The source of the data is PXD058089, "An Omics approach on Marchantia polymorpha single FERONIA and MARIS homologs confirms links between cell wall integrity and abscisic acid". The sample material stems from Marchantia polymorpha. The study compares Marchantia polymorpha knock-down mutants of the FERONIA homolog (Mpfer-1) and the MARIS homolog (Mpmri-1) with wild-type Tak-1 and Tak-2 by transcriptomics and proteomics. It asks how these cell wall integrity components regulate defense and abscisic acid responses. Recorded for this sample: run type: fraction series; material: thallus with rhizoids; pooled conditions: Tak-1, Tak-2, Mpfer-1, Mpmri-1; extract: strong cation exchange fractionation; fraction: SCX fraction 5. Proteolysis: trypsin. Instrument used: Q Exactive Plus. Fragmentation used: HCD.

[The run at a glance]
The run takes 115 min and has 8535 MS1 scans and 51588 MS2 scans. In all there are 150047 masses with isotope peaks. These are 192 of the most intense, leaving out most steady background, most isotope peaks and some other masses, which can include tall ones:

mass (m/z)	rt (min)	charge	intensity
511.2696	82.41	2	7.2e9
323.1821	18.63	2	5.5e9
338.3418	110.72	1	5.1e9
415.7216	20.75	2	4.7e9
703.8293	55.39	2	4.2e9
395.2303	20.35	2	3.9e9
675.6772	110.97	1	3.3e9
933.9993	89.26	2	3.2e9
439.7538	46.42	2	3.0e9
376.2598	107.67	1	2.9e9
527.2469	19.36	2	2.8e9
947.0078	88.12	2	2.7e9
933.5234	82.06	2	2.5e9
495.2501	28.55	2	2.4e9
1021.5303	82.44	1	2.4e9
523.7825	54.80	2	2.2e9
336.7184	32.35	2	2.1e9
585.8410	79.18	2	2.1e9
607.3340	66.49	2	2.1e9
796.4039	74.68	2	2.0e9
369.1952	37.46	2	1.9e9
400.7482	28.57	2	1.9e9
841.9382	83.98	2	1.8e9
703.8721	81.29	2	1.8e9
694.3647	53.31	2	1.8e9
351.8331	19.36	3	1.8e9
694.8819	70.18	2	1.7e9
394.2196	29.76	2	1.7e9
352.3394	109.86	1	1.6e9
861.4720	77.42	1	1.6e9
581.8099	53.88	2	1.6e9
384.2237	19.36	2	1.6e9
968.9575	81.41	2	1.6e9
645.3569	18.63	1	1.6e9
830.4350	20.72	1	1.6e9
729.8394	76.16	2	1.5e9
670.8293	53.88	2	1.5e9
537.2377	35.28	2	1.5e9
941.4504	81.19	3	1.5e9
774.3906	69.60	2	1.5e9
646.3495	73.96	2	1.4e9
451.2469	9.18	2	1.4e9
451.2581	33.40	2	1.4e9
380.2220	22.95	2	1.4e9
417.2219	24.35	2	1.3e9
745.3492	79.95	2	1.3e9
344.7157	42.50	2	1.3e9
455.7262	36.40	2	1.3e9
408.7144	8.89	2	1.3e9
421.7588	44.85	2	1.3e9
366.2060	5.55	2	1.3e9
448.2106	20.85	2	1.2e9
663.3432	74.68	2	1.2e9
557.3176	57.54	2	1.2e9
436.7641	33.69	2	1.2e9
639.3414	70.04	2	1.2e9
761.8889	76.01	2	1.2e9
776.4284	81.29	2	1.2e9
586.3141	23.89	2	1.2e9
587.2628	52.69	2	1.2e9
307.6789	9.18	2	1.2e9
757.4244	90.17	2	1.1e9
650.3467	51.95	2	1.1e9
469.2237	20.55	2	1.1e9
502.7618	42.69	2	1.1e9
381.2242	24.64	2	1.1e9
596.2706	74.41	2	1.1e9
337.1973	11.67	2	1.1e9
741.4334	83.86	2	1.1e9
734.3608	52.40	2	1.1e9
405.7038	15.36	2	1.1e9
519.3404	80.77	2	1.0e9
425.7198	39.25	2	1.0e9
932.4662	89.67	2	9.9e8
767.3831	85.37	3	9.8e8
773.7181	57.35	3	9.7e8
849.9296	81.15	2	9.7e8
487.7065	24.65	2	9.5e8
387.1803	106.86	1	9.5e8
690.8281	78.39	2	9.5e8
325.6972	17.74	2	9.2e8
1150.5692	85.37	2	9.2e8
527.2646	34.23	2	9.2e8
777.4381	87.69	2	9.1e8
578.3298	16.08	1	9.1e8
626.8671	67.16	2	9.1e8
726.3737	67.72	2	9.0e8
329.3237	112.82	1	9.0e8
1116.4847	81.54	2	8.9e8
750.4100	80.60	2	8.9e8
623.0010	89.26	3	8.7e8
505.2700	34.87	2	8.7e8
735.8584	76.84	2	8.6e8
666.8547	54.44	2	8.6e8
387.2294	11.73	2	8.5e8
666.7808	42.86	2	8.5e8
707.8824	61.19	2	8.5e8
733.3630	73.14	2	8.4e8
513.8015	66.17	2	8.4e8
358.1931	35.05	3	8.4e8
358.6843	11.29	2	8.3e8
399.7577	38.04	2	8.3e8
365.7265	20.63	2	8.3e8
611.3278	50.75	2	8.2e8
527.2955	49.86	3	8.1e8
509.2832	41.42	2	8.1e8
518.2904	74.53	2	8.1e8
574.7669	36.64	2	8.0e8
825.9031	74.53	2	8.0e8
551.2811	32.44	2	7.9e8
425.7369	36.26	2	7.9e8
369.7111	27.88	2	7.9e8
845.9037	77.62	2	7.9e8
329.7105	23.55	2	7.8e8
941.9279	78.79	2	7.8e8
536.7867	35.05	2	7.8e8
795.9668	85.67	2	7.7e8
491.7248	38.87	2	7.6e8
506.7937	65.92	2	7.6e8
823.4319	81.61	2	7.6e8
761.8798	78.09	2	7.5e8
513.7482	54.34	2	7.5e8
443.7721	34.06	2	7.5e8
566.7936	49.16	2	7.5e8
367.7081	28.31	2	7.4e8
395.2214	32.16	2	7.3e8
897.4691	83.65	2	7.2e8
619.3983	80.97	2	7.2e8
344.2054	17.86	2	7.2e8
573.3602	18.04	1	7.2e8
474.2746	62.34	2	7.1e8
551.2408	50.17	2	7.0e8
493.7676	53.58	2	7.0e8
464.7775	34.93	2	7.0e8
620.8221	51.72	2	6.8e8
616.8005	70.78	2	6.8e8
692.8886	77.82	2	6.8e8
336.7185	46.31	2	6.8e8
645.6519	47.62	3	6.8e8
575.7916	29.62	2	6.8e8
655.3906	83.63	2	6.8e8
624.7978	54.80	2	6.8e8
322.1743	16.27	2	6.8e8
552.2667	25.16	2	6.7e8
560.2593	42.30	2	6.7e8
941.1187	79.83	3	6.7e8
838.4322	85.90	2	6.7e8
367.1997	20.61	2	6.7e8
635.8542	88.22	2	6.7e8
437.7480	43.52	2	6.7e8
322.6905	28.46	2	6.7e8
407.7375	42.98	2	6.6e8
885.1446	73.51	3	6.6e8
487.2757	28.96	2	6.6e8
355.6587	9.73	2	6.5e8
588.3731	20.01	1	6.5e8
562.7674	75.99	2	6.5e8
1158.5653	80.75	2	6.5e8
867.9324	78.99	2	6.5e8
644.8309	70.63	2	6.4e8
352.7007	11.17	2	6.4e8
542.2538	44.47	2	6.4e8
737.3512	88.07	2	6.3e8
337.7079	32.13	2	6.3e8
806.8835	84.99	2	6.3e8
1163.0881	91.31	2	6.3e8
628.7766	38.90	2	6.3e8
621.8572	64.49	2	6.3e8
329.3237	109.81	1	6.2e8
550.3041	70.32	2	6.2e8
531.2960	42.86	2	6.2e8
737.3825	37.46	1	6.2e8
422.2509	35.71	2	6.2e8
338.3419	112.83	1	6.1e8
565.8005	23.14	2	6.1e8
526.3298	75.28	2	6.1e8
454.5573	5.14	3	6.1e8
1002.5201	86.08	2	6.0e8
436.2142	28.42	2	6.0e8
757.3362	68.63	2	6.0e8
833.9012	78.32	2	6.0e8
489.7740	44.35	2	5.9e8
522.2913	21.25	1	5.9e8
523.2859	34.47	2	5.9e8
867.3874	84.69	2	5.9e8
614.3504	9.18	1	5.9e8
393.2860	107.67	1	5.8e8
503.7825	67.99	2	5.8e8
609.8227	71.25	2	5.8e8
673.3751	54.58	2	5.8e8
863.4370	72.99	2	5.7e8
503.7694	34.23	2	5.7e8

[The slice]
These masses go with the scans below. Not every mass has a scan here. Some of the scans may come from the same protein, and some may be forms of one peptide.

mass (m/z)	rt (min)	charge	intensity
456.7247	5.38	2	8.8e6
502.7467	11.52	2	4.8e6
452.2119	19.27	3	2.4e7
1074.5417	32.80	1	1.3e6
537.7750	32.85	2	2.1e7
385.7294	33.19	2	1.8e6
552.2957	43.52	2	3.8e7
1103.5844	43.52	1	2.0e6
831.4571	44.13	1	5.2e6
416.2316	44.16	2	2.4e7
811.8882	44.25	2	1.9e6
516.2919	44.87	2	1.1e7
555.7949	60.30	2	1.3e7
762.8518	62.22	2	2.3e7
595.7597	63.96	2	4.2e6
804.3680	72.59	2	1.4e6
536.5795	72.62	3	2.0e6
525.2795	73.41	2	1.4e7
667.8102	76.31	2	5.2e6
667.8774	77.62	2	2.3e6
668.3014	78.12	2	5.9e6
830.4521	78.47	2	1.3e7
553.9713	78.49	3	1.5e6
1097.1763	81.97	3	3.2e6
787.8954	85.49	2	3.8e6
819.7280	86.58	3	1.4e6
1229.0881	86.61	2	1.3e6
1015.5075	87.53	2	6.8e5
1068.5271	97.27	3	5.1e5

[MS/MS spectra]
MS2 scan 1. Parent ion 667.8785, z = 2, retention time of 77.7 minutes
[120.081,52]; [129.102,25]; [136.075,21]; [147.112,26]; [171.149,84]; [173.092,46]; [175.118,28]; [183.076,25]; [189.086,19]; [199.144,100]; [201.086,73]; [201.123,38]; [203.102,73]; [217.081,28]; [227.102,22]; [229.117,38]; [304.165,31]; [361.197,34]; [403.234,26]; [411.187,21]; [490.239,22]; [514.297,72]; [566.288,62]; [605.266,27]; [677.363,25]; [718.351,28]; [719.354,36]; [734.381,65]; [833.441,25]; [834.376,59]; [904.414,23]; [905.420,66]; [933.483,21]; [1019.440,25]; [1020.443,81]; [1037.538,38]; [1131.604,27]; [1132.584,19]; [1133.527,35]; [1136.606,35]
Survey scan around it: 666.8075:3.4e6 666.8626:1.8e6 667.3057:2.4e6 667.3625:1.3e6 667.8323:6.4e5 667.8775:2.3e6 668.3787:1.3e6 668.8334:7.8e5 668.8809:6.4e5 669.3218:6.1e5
Call: VVVGFVGYPNVGK
P(correct): 0.99
Protein: CP-type G domain-containing protein (Mp_6g19500, A0AAF6BTU2)
Fragment assignments: 199.144 is b2, 171.149 is a2, 514.297 is y5, 734.381 is y7, 120.081 is Imm-F, 1037.538 is y10, 1136.606 is y11, 304.165 is VGF internal, 147.112 is y1, 403.234 is VVGF internal, 129.102 is y1-H2O, 677.363 is y6, 136.075 is Imm-Y
Apparently also in the isolation window: EALDADLDEWR, 2+, precursor 666.81. Ions: 175.118 is y1, 201.086 is b2, 361.197 is y2, 490.239 is y3, 605.266 is y4, 718.351 is y5, 904.414 is y7, 1019.440 is y8

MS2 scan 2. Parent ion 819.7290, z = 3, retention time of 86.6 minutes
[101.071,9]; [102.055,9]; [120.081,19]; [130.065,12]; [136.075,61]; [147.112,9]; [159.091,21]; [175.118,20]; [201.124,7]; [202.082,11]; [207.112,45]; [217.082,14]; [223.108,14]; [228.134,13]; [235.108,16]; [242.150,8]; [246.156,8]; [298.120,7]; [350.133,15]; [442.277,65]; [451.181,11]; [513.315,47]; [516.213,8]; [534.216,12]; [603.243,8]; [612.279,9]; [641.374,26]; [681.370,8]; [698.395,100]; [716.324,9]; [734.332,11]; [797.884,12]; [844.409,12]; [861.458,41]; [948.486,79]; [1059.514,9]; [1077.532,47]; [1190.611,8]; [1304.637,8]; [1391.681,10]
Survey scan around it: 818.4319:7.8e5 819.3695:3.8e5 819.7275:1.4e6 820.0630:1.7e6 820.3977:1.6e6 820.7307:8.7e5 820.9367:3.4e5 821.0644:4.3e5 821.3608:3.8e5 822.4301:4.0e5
Call: SFDTTSLQWSNLESYGQAPVAR
P(correct): 0.99
Protein: ACB domain-containing protein (AXG93_4101s1150, A0A176VB61)
Fragment assignments: 698.395 is y7, 948.486 is y9, 442.277 is y4, 136.075 is Imm-Y, 1077.532 is y10, 513.315 is y5, 207.112 is a2, 861.458 is y8, 641.374 is y6, 159.091 is Imm-W, 175.118 is y1, 120.081 is Imm-F, 235.108 is b2, 350.133 is b3, 217.082 is DT internal, 228.134 is NL internal, 534.216 is b5-H2O, 844.409 is y15-H2O²⁺, 734.332 is b7-H2O, 202.082 is SN internal, 451.181 is b4, 1391.681 is y13, 101.071 is Imm-Q, 102.055 is Imm-E, 1059.514 is y10-H2O, 681.370 is y7-NH3, 1190.611 is y11, 246.156 is y2, 1304.637 is y12, 242.150 is LQ internal, 201.124 is SL internal

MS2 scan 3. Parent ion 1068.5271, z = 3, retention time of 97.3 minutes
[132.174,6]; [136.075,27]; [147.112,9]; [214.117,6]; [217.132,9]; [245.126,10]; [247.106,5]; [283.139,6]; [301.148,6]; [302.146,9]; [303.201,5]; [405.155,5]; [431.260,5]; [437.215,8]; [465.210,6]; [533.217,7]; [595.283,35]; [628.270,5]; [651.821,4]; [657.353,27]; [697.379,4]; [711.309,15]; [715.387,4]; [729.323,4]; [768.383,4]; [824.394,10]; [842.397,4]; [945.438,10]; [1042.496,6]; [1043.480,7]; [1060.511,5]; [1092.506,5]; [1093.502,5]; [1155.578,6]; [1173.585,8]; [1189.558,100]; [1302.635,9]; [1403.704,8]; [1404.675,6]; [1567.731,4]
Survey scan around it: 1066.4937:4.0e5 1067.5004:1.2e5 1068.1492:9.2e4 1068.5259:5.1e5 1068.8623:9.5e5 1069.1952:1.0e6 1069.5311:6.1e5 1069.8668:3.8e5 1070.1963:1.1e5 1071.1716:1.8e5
Call: VNSLTSIDTELPFGYYTLPFC[Carbamidomethyl]QPEQGVK
P(correct): 0.99
Protein: Transmembrane 9 superfamily member (AXG93_4003s1310, A0A176W9A5)
Fragment assignments: 1189.558 is y10, 595.283 is y10²⁺, 657.353 is y6, 136.075 is Imm-Y, 945.438 is y8, 245.126 is PF internal, 1302.635 is y11, 147.112 is y1, 302.146 is PFG internal, 217.132 is PF-CO internal, 1173.585 is b11, 533.217 is PFC[Carbamidomethyl]Q internal, 1043.480 is b10-NH3, 301.148 is b3, 1155.578 is b11-H2O, 1042.496 is b10-H2O, 465.210 is PFGY internal, 214.117 is b2, 283.139 is b3-H2O, 1060.511 is b10, 431.260 is y4, 628.270 is PFGYY internal, 405.155 is PFC[Carbamidomethyl] internal, 1093.502 is y9 13C, 1092.506 is y9, 303.201 is y3, 651.821 is y11²⁺, 697.379 is b7-H2O, 768.383 is y7-NH3, 715.387 is b7, 729.323 is PFGYYT internal

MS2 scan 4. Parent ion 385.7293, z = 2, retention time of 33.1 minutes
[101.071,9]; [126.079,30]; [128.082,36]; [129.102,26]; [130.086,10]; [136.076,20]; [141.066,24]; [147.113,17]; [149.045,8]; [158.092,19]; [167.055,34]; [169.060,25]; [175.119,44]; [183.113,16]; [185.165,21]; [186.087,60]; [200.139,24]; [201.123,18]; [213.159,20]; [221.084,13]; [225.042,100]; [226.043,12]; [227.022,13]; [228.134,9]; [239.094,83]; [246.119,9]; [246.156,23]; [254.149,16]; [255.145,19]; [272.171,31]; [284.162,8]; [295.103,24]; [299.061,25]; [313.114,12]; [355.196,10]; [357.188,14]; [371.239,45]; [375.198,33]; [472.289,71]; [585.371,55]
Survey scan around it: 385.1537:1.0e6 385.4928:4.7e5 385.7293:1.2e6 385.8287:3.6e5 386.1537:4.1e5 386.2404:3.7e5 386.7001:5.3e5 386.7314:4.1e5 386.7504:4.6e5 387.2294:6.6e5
Call: ANLTVPR
P(correct): 0.99
Protein: CP-type G domain-containing protein (Mp_6g19500, A0AAF6BTU2)
Fragment assignments: 472.289 is y4, 186.087 is b2, 585.371 is y5, 371.239 is y3, 175.119 is y1, 272.171 is y2, 169.060 is b2-NH3, 255.145 is y2-NH3, 158.092 is a2, 228.134 is y4-NH3²⁺

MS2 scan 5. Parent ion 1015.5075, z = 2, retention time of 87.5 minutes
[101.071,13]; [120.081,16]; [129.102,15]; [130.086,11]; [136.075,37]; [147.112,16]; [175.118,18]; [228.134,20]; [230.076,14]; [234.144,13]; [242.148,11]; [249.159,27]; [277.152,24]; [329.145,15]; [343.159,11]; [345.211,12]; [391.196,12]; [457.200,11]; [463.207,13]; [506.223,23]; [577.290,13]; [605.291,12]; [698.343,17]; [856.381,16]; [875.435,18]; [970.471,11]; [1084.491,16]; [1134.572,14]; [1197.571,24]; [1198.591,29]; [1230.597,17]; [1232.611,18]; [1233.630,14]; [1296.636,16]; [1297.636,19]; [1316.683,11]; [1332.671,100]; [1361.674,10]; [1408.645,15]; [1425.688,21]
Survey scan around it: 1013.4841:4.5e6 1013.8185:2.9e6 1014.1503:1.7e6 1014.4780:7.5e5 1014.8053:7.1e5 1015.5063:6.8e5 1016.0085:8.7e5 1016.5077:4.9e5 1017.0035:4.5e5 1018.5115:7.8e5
Call: YLNDVQVLDLSTM[Oxidation]TWSK as its M+1 isotope
P(correct): 0.80
Not ruled out: YLNDVQVLDLSTMTW[Oxidation]SK as its M+1 isotope 0.15
The doubt is over which residue is modified.
Protein: ACB domain-containing protein (AXG93_4101s1150, A0A176VB61)
Fragment assignments (top candidate): 136.075 is Imm-Y, 249.159 is a2, 277.152 is b2, 1197.571 is y10, 506.223 is b4, 1297.636 is y11 13C, 856.381 is y7, 1084.491 is y9, 147.112 is y1, 1296.636 is y11, 329.145 is NDV internal, 129.102 is y1-H2O, 101.071 is Imm-Q, 234.144 is y2, 605.291 is b5, 391.196 is b3, 343.159 is LND internal, 457.200 is NDVQ internal, 130.086 is y1-NH3, 1361.674 is b12

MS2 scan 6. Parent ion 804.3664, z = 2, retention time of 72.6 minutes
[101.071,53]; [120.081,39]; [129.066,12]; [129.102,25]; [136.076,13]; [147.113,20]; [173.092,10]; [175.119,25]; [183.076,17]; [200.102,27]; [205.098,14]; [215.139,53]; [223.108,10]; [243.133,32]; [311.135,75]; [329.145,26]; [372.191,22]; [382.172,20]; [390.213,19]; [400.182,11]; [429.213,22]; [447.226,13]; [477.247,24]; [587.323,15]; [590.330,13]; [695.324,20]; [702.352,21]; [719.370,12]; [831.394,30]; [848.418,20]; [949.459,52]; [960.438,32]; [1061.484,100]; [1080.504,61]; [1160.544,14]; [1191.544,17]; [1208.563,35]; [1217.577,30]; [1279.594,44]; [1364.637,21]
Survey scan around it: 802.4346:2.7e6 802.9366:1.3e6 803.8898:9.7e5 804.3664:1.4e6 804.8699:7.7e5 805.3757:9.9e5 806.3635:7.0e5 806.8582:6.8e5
Call: EAQAQMTEELSGWK
P(correct): 0.90
Protein: Transmembrane 9 superfamily member (AXG93_4003s1310, A0A176W9A5)
Fragment assignments: 311.135 is b3-H2O, 1080.504 is y9, 101.071 is Imm-Q, 949.459 is y8, 1279.594 is y11, 1208.563 is y10, 831.394 is y7-NH3, 200.102 is AQ internal, 329.145 is b3, 129.102 is y1-H2O, 477.247 is y4, 702.352 is y6-NH3, 147.113 is y1, 382.172 is b4-H2O, 695.324 is y12-H2O²⁺, 848.418 is y7, 390.213 is y3, 1191.544 is y10-NH3, 183.076 is b2-H2O, 590.330 is y5, 719.370 is y6, 400.182 is b4, 173.092 is a2
Apparently also in the isolation window: EIFGVTEEDANNIR, 2+, precursor 803.89. Ions: 175.119 is y1, 243.133 is b2, 447.226 is b4, 587.323 is y5, 960.438 is y8, 1061.484 is y9, 1217.577 is y11, 1364.637 is y12

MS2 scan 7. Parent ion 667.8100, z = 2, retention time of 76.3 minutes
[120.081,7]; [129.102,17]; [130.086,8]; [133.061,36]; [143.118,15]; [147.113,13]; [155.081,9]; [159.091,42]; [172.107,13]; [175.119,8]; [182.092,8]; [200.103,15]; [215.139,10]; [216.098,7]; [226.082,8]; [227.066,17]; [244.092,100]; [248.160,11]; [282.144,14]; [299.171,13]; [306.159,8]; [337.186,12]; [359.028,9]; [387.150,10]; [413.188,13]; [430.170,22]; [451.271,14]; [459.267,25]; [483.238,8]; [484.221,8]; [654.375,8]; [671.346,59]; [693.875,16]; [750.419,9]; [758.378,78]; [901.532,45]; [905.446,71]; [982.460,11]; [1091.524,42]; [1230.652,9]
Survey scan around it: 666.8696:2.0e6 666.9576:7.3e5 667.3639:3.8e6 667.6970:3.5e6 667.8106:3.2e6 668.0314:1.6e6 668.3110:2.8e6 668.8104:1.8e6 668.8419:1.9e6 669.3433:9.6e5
Call: DQWFSPDINGR
P(correct): 0.99
Protein: ACB domain-containing protein (AXG93_4101s1150, A0A176VB61)
Fragment assignments: 244.092 is b2, 758.378 is y7, 905.446 is y8, 671.346 is y6, 159.091 is Imm-W, 1091.524 is y9, 459.267 is y4, 430.170 is b3, 227.066 is b2-NH3, 175.119 is y1, 226.082 is b2-H2O, 120.081 is Imm-F, 216.098 is a2

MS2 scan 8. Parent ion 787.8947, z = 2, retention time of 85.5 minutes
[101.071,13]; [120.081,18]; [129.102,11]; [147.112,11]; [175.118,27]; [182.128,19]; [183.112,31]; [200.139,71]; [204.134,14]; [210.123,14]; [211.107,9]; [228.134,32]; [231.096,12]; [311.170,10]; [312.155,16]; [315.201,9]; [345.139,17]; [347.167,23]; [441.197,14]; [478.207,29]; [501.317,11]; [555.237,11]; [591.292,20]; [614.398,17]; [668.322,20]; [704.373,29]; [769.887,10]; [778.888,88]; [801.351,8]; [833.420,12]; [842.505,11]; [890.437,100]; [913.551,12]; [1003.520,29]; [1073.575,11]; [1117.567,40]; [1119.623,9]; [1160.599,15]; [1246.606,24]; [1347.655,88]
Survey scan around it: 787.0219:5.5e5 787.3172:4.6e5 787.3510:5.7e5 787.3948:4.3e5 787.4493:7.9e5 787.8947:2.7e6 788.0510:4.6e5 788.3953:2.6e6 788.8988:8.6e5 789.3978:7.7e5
Call: QVTENLGELLMGDR
P(correct): 0.99
Protein: Transmembrane 9 superfamily member (AXG93_4003s1310, A0A176W9A5)
Fragment assignments: 890.437 is y8, 778.888 is prec-H2O²⁺, 1347.655 is y12, 200.139 is a2, 1117.567 is y10, 228.134 is b2, 704.373 is y6, 478.207 is y4, 1003.520 is y9, 175.118 is y1, 1246.606 is y11, 347.167 is y3, 591.292 is y5, 668.322 is b6-NH3, 345.139 is TEN internal, 312.155 is b3-NH3, 441.197 is b4-NH3, 210.123 is b2-H2O, 101.071 is a1, 833.420 is y7, 231.096 is TE internal, 555.237 is b5-NH3, 311.170 is b3-H2O, 211.107 is b2-NH3

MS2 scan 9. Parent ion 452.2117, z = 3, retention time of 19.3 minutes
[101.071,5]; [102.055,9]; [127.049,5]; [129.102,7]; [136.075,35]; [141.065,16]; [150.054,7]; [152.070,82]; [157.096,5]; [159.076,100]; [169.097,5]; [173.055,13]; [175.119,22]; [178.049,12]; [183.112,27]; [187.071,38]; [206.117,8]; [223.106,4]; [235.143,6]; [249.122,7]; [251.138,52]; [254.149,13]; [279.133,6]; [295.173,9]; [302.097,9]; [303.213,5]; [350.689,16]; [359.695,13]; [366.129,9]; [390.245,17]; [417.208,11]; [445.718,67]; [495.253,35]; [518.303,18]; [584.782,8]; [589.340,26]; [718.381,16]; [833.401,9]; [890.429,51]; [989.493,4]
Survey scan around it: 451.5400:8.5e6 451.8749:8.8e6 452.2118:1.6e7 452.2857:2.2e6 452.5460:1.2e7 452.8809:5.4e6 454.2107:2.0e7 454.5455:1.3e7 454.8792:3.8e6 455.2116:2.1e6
Call: unidentified

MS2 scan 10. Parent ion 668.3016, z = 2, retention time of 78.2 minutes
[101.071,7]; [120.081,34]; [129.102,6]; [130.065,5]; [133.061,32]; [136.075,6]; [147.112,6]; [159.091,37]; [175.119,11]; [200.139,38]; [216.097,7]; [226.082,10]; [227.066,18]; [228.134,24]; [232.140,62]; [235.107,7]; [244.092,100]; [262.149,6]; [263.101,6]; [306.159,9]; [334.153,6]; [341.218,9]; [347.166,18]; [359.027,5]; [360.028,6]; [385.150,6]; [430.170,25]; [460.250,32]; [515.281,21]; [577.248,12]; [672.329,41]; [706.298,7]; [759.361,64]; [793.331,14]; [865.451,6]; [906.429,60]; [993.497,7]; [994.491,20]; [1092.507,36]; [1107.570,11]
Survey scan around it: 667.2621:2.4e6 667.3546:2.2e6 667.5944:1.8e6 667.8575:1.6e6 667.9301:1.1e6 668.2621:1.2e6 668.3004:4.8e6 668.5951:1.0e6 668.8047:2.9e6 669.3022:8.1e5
Against scan 7, the neutral mass is about 0.98 Da heavier. Recurring here: scan 7's b2, b3 and y1. Shifted by that mass: scan 7's y4 to 460.250, y6 to 672.329, y7 to 759.361, y8 to 906.429, y9 to 1092.507.
Call: DQWFSPDIN[Deamidated]GR
P(correct): 0.99
Protein: ACB domain-containing protein (AXG93_4101s1150, A0A176VB61)
Fragment assignments: 244.092 is b2, 759.361 is y7, 232.140 is y2, 906.429 is y8, 672.329 is y6, 159.091 is Imm-W, 1092.507 is y9, 120.081 is Imm-F, 460.250 is y4, 430.170 is b3, 227.066 is b2-NH3, 347.166 is y3, 175.119 is y1, 226.082 is b2-H2O, 306.159 is WF-CO internal, 216.097 is a2, 101.071 is Imm-Q, 235.107 is FS internal, 334.153 is WF internal

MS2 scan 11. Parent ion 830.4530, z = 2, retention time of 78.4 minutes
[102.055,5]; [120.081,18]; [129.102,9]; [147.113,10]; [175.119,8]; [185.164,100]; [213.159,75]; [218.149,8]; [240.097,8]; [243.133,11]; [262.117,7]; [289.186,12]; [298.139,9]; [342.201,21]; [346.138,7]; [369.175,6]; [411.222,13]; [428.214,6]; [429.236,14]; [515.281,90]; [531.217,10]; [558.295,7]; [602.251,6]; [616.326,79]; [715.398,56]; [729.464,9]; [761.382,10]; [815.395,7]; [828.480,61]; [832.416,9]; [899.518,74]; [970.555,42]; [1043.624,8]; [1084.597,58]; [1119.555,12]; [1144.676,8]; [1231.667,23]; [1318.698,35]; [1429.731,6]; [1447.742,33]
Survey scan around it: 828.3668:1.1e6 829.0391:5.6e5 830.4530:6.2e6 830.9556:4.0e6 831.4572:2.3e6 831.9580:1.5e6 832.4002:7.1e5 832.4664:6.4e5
Call: VIESFNAALVTPEAAK
P(correct): 0.99
Protein: Uncharacterized protein (AXG93_3242s1390, A0A176WHB5)
Fragment assignments: 185.164 is a2, 515.281 is y5, 616.326 is y6, 213.159 is b2, 899.518 is y9, 828.480 is y8, 1084.597 is y11, 715.398 is y7, 970.555 is y10, 1318.698 is y13, 1447.742 is y14, 1231.667 is y12, 342.201 is b3, 120.081 is Imm-F, 429.236 is b4, 411.222 is b4-H2O, 289.186 is y3, 243.133 is IE internal, 761.382 is b7, 147.113 is y1, 129.102 is y1-H2O, 298.139 is PEA internal, 832.416 is b8, 218.149 is y2, 815.395 is b8-NH3, 558.295 is b5-H2O, 262.117 is FN internal, 369.175 is PEAA internal, 1429.731 is y14-H2O, 102.055 is Imm-E

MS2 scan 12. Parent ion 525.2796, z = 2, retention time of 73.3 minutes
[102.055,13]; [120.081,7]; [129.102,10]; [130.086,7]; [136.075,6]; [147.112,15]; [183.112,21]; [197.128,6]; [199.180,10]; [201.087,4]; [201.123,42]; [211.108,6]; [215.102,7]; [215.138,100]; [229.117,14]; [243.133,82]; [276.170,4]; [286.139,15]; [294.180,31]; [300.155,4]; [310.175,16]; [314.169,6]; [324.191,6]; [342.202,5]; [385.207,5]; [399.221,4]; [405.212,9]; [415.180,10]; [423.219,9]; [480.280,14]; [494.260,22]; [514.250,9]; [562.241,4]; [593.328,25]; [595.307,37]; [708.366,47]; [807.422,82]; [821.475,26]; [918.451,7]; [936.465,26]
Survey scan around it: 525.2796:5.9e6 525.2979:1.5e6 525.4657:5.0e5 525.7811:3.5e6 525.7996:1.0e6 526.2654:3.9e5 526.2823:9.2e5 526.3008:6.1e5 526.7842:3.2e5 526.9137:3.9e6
Call: LEVDVAEFK
P(correct): 0.99
Protein: ACB domain-containing protein (AXG93_4101s1150, A0A176VB61)
Fragment assignments: 215.138 is a2, 807.422 is y7, 243.133 is b2, 201.123 is EV-CO internal, 294.180 is y2, 936.465 is y8, 593.328 is y5, 494.260 is y4, 147.112 is y1, 286.139 is DVA internal, 229.117 is EV internal, 102.055 is Imm-E, 129.102 is y1-H2O, 415.180 is DVAE internal, 423.219 is y3, 405.212 is y3-H2O, 918.451 is y8-H2O, 215.102 is VD internal, 120.081 is Imm-F, 130.086 is y1-NH3, 324.191 is b3-H2O, 211.108 is EV-H2O internal, 314.169 is VDV internal, 385.207 is VDVA internal, 342.202 is b3, 300.155 is VAE internal, 201.087 is AE internal, 276.170 is y2-H2O

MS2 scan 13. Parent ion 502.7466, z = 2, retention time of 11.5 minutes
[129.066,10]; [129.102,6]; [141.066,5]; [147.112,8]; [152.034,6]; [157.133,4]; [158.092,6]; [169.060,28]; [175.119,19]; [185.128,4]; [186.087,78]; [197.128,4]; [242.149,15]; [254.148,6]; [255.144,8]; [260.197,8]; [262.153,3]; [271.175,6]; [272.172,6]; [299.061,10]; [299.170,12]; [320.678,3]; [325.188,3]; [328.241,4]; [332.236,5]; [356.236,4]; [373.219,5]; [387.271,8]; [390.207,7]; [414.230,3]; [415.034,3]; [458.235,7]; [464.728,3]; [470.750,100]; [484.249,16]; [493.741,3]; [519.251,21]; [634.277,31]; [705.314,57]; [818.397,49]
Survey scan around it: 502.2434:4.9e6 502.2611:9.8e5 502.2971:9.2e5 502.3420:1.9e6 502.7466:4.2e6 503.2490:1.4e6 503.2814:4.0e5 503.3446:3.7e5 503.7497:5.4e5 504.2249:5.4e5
Call: GQLADEQSR as its M+1 isotope
P(correct): 0.99
Protein: ACB domain-containing protein (AXG93_4101s1150, A0A176VB61)
Fragment assignments: 186.087 is b2, 705.314 is y6, 818.397 is y7, 634.277 is y5, 169.060 is b2-NH3, 519.251 is y4, 175.119 is y1, 242.149 is QL internal, 299.170 is b3, 390.207 is y3, 158.092 is a2, 271.175 is a3, 185.128 is LA internal, 157.133 is LA-CO internal, 464.728 is y8-H2O²⁺, 262.153 is y2

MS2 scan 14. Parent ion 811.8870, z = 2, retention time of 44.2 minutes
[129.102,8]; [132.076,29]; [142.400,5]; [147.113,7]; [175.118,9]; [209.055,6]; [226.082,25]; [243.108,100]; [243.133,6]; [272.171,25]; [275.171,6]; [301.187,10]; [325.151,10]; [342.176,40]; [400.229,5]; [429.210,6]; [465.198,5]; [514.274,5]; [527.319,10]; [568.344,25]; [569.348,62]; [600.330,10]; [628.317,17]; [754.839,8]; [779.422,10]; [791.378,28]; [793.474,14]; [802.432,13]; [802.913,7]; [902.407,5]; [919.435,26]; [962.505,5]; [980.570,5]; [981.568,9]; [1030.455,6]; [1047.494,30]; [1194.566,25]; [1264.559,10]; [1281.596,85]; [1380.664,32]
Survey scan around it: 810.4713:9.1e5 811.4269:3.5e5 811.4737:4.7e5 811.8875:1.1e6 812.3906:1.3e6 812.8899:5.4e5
Call: NQVSFQQYNNQPR
P(correct): 0.99
Protein: Uncharacterized protein (AXG93_3242s1390, A0A176WHB5)
Fragment assignments: 243.108 is b2, 1281.596 is y10, 342.176 is b3, 1380.664 is y11, 1047.494 is y8, 791.378 is y6, 919.435 is y7, 226.082 is b2-NH3, 272.171 is y2, 1194.566 is y9, 628.317 is y5, 325.151 is b3-NH3, 1264.559 is y10-NH3, 175.118 is y1, 429.210 is b4, 400.229 is y3, 514.274 is y4, 902.407 is y7-NH3

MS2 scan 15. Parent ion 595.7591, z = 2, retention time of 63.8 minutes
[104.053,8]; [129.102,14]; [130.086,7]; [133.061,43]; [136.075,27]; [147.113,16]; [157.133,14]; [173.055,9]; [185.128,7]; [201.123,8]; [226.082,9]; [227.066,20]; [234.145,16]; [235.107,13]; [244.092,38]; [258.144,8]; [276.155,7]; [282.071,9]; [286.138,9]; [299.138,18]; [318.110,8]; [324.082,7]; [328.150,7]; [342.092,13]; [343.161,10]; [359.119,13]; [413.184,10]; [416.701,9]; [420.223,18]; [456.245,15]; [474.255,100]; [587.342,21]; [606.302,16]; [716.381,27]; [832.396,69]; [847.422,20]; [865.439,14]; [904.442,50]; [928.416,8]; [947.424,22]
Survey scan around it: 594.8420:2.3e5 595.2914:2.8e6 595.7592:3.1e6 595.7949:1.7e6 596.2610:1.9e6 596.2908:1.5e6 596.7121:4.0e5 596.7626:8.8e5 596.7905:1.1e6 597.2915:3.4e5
Call: DQDPEWWSK
P(correct): 0.99
Protein: ACB domain-containing protein (AXG93_4101s1150, A0A176VB61)
Fragment assignments: 832.396 is y6, 244.092 is b2, 947.424 is y7, 227.066 is b2-NH3, 420.223 is y3, 147.113 is y1, 234.145 is y2, 606.302 is y4, 129.102 is y1-H2O, 359.119 is b3, 342.092 is b3-NH3, 413.184 is PEW internal, 416.701 is y6²⁺, 226.082 is b2-H2O, 130.086 is y1-NH3
Apparently also in the isolation window: GDLGMEIPTEK, 2+, precursor 595.29. Ions: 173.055 is b2, 276.155 is y2, 286.138 is b3, 343.161 is b4, 474.255 is y4, 587.342 is y5, 716.381 is y6, 847.422 is y7, 904.442 is y8

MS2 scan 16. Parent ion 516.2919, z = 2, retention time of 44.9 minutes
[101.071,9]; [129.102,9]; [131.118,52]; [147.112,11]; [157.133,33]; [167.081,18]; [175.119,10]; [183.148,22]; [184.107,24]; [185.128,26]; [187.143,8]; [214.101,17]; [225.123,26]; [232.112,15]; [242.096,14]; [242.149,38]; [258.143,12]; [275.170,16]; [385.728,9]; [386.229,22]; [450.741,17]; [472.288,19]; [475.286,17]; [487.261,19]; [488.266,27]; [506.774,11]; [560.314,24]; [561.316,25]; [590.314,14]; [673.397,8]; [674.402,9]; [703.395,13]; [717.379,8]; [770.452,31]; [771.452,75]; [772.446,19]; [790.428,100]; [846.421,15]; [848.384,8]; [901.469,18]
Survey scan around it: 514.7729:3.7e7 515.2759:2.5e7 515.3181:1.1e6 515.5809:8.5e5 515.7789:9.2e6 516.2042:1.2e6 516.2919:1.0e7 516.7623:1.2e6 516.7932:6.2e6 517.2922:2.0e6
Call: LQSLDSLQK
P(correct): 0.99
Protein: ACB domain-containing protein (AXG93_4101s1150, A0A176VB61)
Fragment assignments: 790.428 is y7, 242.149 is b2, 225.123 is b2-NH3, 475.286 is y4, 450.741 is y8-H2O²⁺, 275.170 is y2, 590.314 is y5, 703.395 is y6, 258.143 is y2-NH3, 147.112 is y1, 101.071 is Imm-Q, 129.102 is y1-H2O

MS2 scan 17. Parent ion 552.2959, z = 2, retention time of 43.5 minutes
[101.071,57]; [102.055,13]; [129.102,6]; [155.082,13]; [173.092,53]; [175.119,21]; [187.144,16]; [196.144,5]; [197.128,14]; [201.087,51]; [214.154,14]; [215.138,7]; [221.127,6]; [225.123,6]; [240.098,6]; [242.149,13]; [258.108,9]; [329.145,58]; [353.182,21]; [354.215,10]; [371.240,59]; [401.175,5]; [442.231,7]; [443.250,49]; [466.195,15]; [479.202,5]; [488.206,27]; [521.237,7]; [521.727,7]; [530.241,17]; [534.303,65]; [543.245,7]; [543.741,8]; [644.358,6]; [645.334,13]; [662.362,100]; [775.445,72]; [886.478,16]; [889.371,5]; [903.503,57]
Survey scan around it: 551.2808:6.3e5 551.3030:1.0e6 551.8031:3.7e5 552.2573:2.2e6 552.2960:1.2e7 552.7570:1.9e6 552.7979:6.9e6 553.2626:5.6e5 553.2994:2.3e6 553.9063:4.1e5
Call: AEQIQYPVR
P(correct): 0.99
Protein: Transmembrane 9 superfamily member (AXG93_4003s1310, A0A176W9A5)
Fragment assignments: 662.362 is y5, 775.445 is y6, 534.303 is y4, 371.240 is y3, 329.145 is b3, 101.071 is Imm-Q, 903.503 is y7, 173.092 is a2, 201.087 is b2, 175.119 is y1, 886.478 is y7-NH3, 214.154 is QI-CO internal, 197.128 is PV internal, 102.055 is Imm-E, 242.149 is QI internal, 645.334 is y5-NH3, 354.215 is y3-NH3, 258.108 is EQ internal, 442.231 is b4, 240.098 is EQ-H2O internal

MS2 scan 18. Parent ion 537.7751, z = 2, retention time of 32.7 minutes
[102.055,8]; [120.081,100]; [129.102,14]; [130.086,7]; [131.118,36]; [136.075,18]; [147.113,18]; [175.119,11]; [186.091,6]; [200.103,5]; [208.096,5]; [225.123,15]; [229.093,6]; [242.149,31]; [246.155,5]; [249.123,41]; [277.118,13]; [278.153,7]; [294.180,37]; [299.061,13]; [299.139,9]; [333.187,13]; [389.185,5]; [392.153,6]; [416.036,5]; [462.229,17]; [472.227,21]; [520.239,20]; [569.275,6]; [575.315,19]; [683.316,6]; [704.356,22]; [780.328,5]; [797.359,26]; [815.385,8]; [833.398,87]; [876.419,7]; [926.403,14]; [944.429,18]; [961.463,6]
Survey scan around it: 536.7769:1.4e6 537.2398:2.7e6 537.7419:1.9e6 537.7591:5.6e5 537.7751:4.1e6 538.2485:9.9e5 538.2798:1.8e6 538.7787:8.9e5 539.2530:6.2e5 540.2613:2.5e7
Call: LQEELESAR
P(correct): 0.99
Protein: ACB domain-containing protein (AXG93_4101s1150, A0A176VB61)
Fragment assignments: 833.398 is y7, 242.149 is b2, 704.356 is y6, 472.227 is y8-H2O²⁺, 575.315 is y5, 944.429 is y8-NH3, 462.229 is y4, 225.123 is b2-NH3, 333.187 is y3, 175.119 is y1, 815.385 is y7-H2O, 102.055 is Imm-E, 961.463 is y8, 246.155 is y2
Apparently also in the isolation window: FENNYQMK, 2+, precursor 537.24. Ions: 147.113 is y1, 277.118 is b2, 278.153 is y2, 569.275 is y4, 683.316 is y5, 797.359 is y6, 926.403 is y7

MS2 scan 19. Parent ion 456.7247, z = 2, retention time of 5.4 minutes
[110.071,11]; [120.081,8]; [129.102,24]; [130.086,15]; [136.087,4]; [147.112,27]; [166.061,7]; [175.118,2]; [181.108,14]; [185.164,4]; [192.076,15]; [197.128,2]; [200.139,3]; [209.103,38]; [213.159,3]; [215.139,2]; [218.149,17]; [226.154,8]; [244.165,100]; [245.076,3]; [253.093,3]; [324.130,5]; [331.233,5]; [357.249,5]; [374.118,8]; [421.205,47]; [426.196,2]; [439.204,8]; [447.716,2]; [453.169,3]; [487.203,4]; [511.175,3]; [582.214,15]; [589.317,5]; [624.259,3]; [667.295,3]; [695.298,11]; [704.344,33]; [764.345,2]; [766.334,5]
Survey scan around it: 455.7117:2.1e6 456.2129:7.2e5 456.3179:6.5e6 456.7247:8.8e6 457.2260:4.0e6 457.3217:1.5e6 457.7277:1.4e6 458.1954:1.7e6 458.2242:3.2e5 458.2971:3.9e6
Call: AHDEEIAK
P(correct): 0.99
Protein: ACB domain-containing protein (AXG93_4101s1150, A0A176VB61)
Fragment assignments: 421.205 is y7²⁺, 209.103 is b2, 704.344 is y6, 147.112 is y1, 129.102 is y1-H2O, 218.149 is y2, 582.214 is b5, 130.086 is y1-NH3, 181.108 is a2, 695.298 is b6, 110.071 is Imm-H, 374.118 is DEE internal, 331.233 is y3, 589.317 is y5, 324.130 is b3, 766.334 is b7, 487.203 is DEEI internal, 453.169 is b4, 200.139 is y2-H2O, 511.175 is HDEE internal, 245.076 is DE internal, 253.093 is HD internal, 447.716 is prec-H2O²⁺

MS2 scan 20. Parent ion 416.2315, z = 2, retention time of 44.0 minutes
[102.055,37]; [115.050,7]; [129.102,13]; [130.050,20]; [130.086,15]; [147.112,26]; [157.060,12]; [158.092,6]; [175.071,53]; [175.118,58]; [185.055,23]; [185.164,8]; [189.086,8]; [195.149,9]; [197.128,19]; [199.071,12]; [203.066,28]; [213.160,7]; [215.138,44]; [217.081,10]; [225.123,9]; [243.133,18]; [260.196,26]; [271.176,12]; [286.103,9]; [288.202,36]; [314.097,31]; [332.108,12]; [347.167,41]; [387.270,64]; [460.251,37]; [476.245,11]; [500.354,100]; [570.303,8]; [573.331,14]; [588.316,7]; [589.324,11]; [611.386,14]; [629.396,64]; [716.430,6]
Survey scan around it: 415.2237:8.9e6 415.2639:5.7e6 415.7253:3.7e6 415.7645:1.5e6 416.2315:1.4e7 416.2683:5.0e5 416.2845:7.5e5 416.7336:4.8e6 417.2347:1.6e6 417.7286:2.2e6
Call: DSELVLR
P(correct): 0.99
Protein: Transmembrane 9 superfamily member (AXG93_4003s1310, A0A176W9A5)
Fragment assignments: 500.354 is y4, 387.270 is y3, 629.396 is y5, 175.118 is y1, 175.071 is a2, 215.138 is EL-CO internal, 102.055 is Imm-E, 288.202 is y2, 314.097 is b3-H2O, 203.066 is b2, 185.055 is b2-H2O, 243.133 is EL internal, 611.386 is y5-H2O, 199.071 is SE-H2O internal, 271.176 is y2-NH3, 332.108 is b3, 217.081 is SE internal, 225.123 is EL-H2O internal, 185.164 is LV-CO internal, 189.086 is SE-CO internal, 213.160 is LV internal, 158.092 is y1-NH3, 716.430 is y6

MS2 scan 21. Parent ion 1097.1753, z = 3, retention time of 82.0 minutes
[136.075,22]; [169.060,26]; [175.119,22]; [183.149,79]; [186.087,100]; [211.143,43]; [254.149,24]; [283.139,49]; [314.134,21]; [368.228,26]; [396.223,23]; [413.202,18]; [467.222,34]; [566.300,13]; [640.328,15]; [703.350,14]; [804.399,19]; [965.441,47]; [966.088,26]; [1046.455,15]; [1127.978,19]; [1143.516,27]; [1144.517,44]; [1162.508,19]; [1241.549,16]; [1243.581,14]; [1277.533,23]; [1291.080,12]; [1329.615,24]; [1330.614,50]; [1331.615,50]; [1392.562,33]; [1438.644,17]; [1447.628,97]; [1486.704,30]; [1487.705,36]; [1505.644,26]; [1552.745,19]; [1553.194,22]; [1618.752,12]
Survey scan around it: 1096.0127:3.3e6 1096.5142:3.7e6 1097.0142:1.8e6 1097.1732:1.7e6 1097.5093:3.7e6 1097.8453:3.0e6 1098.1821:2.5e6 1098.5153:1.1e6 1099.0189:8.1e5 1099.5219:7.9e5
Call: GQPLPTDVNLYSQEEIIDDNEDTHVYER
P(correct): 0.99
Protein: CP-type G domain-containing protein (Mp_6g19500, A0AAF6BTU2)
Fragment assignments: 186.087 is b2, 183.149 is PL-CO internal, 283.139 is b3, 211.143 is PL internal, 467.222 is y3, 1392.562 is y11, 169.060 is b2-NH3, 368.228 is a4, 1505.644 is y12, 1277.533 is y10, 396.223 is b4, 136.075 is Imm-Y, 175.119 is y1, 314.134 is PTD internal, 1162.508 is y9, 804.399 is y6, 1127.978 is y18²⁺, 413.202 is PTDV internal, 1438.644 is y24-H2O²⁺, 1241.549 is y20²⁺, 640.328 is PTDVNL internal, 1046.455 is y17²⁺, 703.350 is y5, 1291.080 is y21²⁺

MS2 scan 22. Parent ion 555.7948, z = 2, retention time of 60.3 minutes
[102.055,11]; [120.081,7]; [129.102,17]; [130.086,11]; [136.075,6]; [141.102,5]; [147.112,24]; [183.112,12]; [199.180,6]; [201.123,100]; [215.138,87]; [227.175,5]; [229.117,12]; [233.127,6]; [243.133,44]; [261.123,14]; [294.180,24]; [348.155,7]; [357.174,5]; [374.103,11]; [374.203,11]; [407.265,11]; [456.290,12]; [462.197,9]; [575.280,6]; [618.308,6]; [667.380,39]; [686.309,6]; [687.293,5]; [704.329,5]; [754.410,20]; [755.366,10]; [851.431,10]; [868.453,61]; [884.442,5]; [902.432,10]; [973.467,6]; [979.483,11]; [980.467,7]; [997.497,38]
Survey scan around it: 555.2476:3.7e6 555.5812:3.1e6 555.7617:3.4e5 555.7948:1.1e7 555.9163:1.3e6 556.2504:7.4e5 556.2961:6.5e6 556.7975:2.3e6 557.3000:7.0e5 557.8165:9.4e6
Call: IENSPYIFK
P(correct): 0.99
Protein: Transmembrane 9 superfamily member (AXG93_4003s1310, A0A176W9A5)
Fragment assignments: 215.138 is a2, 868.453 is y7, 243.133 is b2, 667.380 is y5, 997.497 is y8, 294.180 is y2, 147.112 is y1, 754.410 is y6, 129.102 is y1-H2O, 261.123 is PY internal, 102.055 is Imm-E, 979.483 is y8-H2O, 407.265 is y3, 130.086 is y1-NH3, 851.431 is y7-NH3, 462.197 is NSPY internal, 980.467 is y8-NH3, 348.155 is SPY internal, 120.081 is Imm-F, 136.075 is Imm-Y, 686.309 is b6-H2O, 233.127 is PY-CO internal, 357.174 is b3, 704.329 is b6, 687.293 is b6-NH3
Apparently also in the isolation window: DLEDM[Oxidation]AAFHEDNLK, 3+, precursor 555.25. Ions: 229.117 is b2, 618.308 is y5, 755.366 is y6, 902.432 is y7, 973.467 is y8

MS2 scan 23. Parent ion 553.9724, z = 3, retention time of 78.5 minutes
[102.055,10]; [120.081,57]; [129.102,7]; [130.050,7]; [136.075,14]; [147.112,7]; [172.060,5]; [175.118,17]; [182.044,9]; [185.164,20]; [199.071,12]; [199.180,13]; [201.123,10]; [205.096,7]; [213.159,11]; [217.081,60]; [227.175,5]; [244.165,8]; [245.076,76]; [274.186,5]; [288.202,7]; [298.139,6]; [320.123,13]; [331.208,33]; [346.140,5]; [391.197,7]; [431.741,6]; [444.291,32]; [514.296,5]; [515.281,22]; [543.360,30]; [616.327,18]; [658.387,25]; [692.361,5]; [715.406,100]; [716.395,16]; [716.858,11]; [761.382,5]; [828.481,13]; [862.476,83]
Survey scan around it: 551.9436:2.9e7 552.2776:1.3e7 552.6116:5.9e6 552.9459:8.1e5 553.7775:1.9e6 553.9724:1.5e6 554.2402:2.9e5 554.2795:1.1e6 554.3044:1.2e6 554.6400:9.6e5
The same neutral mass as scan 11, in a different charge state and at about the same time. Shared peaks include scan 11's b2, b7, y1, y5, y6 and y8.
Call: VIESFNAALVTPEAAK
P(correct): 0.90
Protein: Uncharacterized protein (AXG93_3242s1390, A0A176WHB5)
Fragment assignments: 120.081 is Imm-F, 515.281 is y5, 185.164 is a2, 616.327 is y6, 828.481 is y8, 213.159 is b2, 102.055 is Imm-E, 201.123 is y2-NH3, 129.102 is y1-H2O, 147.112 is y1, 298.139 is PEA internal, 761.382 is b7

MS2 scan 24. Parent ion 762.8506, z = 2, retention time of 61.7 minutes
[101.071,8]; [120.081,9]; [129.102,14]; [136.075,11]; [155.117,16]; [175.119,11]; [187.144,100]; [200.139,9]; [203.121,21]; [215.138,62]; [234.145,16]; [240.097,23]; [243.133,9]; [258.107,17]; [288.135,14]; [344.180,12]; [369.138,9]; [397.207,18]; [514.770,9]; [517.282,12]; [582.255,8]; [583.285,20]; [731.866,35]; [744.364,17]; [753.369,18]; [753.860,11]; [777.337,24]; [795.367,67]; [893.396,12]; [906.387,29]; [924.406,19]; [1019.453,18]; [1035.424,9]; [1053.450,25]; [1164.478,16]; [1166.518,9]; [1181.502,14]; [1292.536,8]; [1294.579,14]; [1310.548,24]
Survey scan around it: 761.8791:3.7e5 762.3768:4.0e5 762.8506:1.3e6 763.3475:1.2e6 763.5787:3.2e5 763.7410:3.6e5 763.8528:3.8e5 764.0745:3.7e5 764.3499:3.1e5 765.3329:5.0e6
Call: TLEQEEPDWYSK
P(correct): 0.90
Protein: ACB domain-containing protein (AXG93_4101s1150, A0A176VB61)
Fragment assignments: 187.144 is a2, 795.367 is y6, 215.138 is b2, 1053.450 is y8, 1310.548 is y10, 240.097 is EQ-H2O internal, 583.285 is y4, 924.406 is y7, 397.207 is y3, 258.107 is EQ internal, 234.145 is y2, 1164.478 is y9-NH3, 1181.502 is y9, 129.102 is y1-H2O, 344.180 is b3, 136.075 is Imm-Y, 243.133 is LE internal, 1292.536 is y10-H2O, 582.255 is y9-H2O²⁺, 101.071 is Imm-Q

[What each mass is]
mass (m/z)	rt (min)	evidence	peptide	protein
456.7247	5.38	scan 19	AHDEEIAK	ACB domain-containing protein (A0A176VB61)
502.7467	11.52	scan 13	GQLADEQSR as its M+1 isotope	ACB domain-containing protein (A0A176VB61)
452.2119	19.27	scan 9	unassigned	-
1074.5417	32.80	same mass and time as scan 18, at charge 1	LQEELESAR	ACB domain-containing protein (A0A176VB61)
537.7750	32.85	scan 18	LQEELESAR	ACB domain-containing protein (A0A176VB61)
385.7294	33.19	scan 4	ANLTVPR	CP-type G domain-containing protein (A0AAF6BTU2)
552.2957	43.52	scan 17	AEQIQYPVR	Transmembrane 9 superfamily member (A0A176W9A5)
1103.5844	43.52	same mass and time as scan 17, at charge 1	AEQIQYPVR	Transmembrane 9 superfamily member (A0A176W9A5)
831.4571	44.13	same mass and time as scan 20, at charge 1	DSELVLR	Transmembrane 9 superfamily member (A0A176W9A5)
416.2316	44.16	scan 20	DSELVLR	Transmembrane 9 superfamily member (A0A176W9A5)
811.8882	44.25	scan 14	NQVSFQQYNNQPR	Uncharacterized protein (A0A176WHB5)
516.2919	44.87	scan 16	LQSLDSLQK	ACB domain-containing protein (A0A176VB61)
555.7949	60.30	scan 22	IENSPYIFK	Transmembrane 9 superfamily member (A0A176W9A5)
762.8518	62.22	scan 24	TLEQEEPDWYSK	ACB domain-containing protein (A0A176VB61)
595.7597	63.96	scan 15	DQDPEWWSK	ACB domain-containing protein (A0A176VB61)
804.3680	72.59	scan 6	EAQAQMTEELSGWK	Transmembrane 9 superfamily member (A0A176W9A5)
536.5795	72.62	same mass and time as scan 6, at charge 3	EAQAQMTEELSGWK	Transmembrane 9 superfamily member (A0A176W9A5)
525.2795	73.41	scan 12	LEVDVAEFK	ACB domain-containing protein (A0A176VB61)
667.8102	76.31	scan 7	DQWFSPDINGR	ACB domain-containing protein (A0A176VB61)
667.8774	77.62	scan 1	VVVGFVGYPNVGK	CP-type G domain-containing protein (A0AAF6BTU2)
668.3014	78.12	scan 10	DQWFSPDIN[Deamidated]GR	ACB domain-containing protein (A0A176VB61)
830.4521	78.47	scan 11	VIESFNAALVTPEAAK	Uncharacterized protein (A0A176WHB5)
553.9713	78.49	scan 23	VIESFNAALVTPEAAK	Uncharacterized protein (A0A176WHB5)
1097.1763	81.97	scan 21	GQPLPTDVNLYSQEEIIDDNEDTHVYER	CP-type G domain-containing protein (A0AAF6BTU2)
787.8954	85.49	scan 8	QVTENLGELLMGDR	Transmembrane 9 superfamily member (A0A176W9A5)
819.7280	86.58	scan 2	SFDTTSLQWSNLESYGQAPVAR	ACB domain-containing protein (A0A176VB61)
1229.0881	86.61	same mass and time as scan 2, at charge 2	SFDTTSLQWSNLESYGQAPVAR	ACB domain-containing protein (A0A176VB61)
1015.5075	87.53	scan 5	YLNDVQVLDLSTM[Oxidation]TWSK as its M+1 isotope (site uncertain)	ACB domain-containing protein (A0A176VB61)
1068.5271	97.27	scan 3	VNSLTSIDTELPFGYYTLPFC[Carbamidomethyl]QPEQGVK	Transmembrane 9 superfamily member (A0A176W9A5)

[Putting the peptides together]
- Scans 1, 4 and 21: 3 peptides of CP-type G domain-containing protein (Mp_6g19500, A0AAF6BTU2). These scans cover residues 102-108, 245-272 and 335-347 of its 694 residues.
- Scans 2, 5, 7, 10, 12, 13, 15, 16, 18, 19 and 24: 10 peptides of ACB domain-containing protein (AXG93_4101s1150, A0A176VB61). These scans cover residues 150-161, 171-187, 262-272, 300-316, 366-387, 656-664, 693-701, 705-713 and 716-724 of its 770 residues.
- Scans 3, 6, 8, 17, 20 and 22: 6 peptides of Transmembrane 9 superfamily member (AXG93_4003s1310, A0A176W9A5). These scans cover residues 313-363, 414-420, 598-611 and 759-767 of its 925 residues.
- Scans 11, 14 and 23: 2 peptides of Uncharacterized protein (AXG93_3242s1390, A0A176WHB5). These scans cover residues 269-281 and 387-402 of its 429 residues.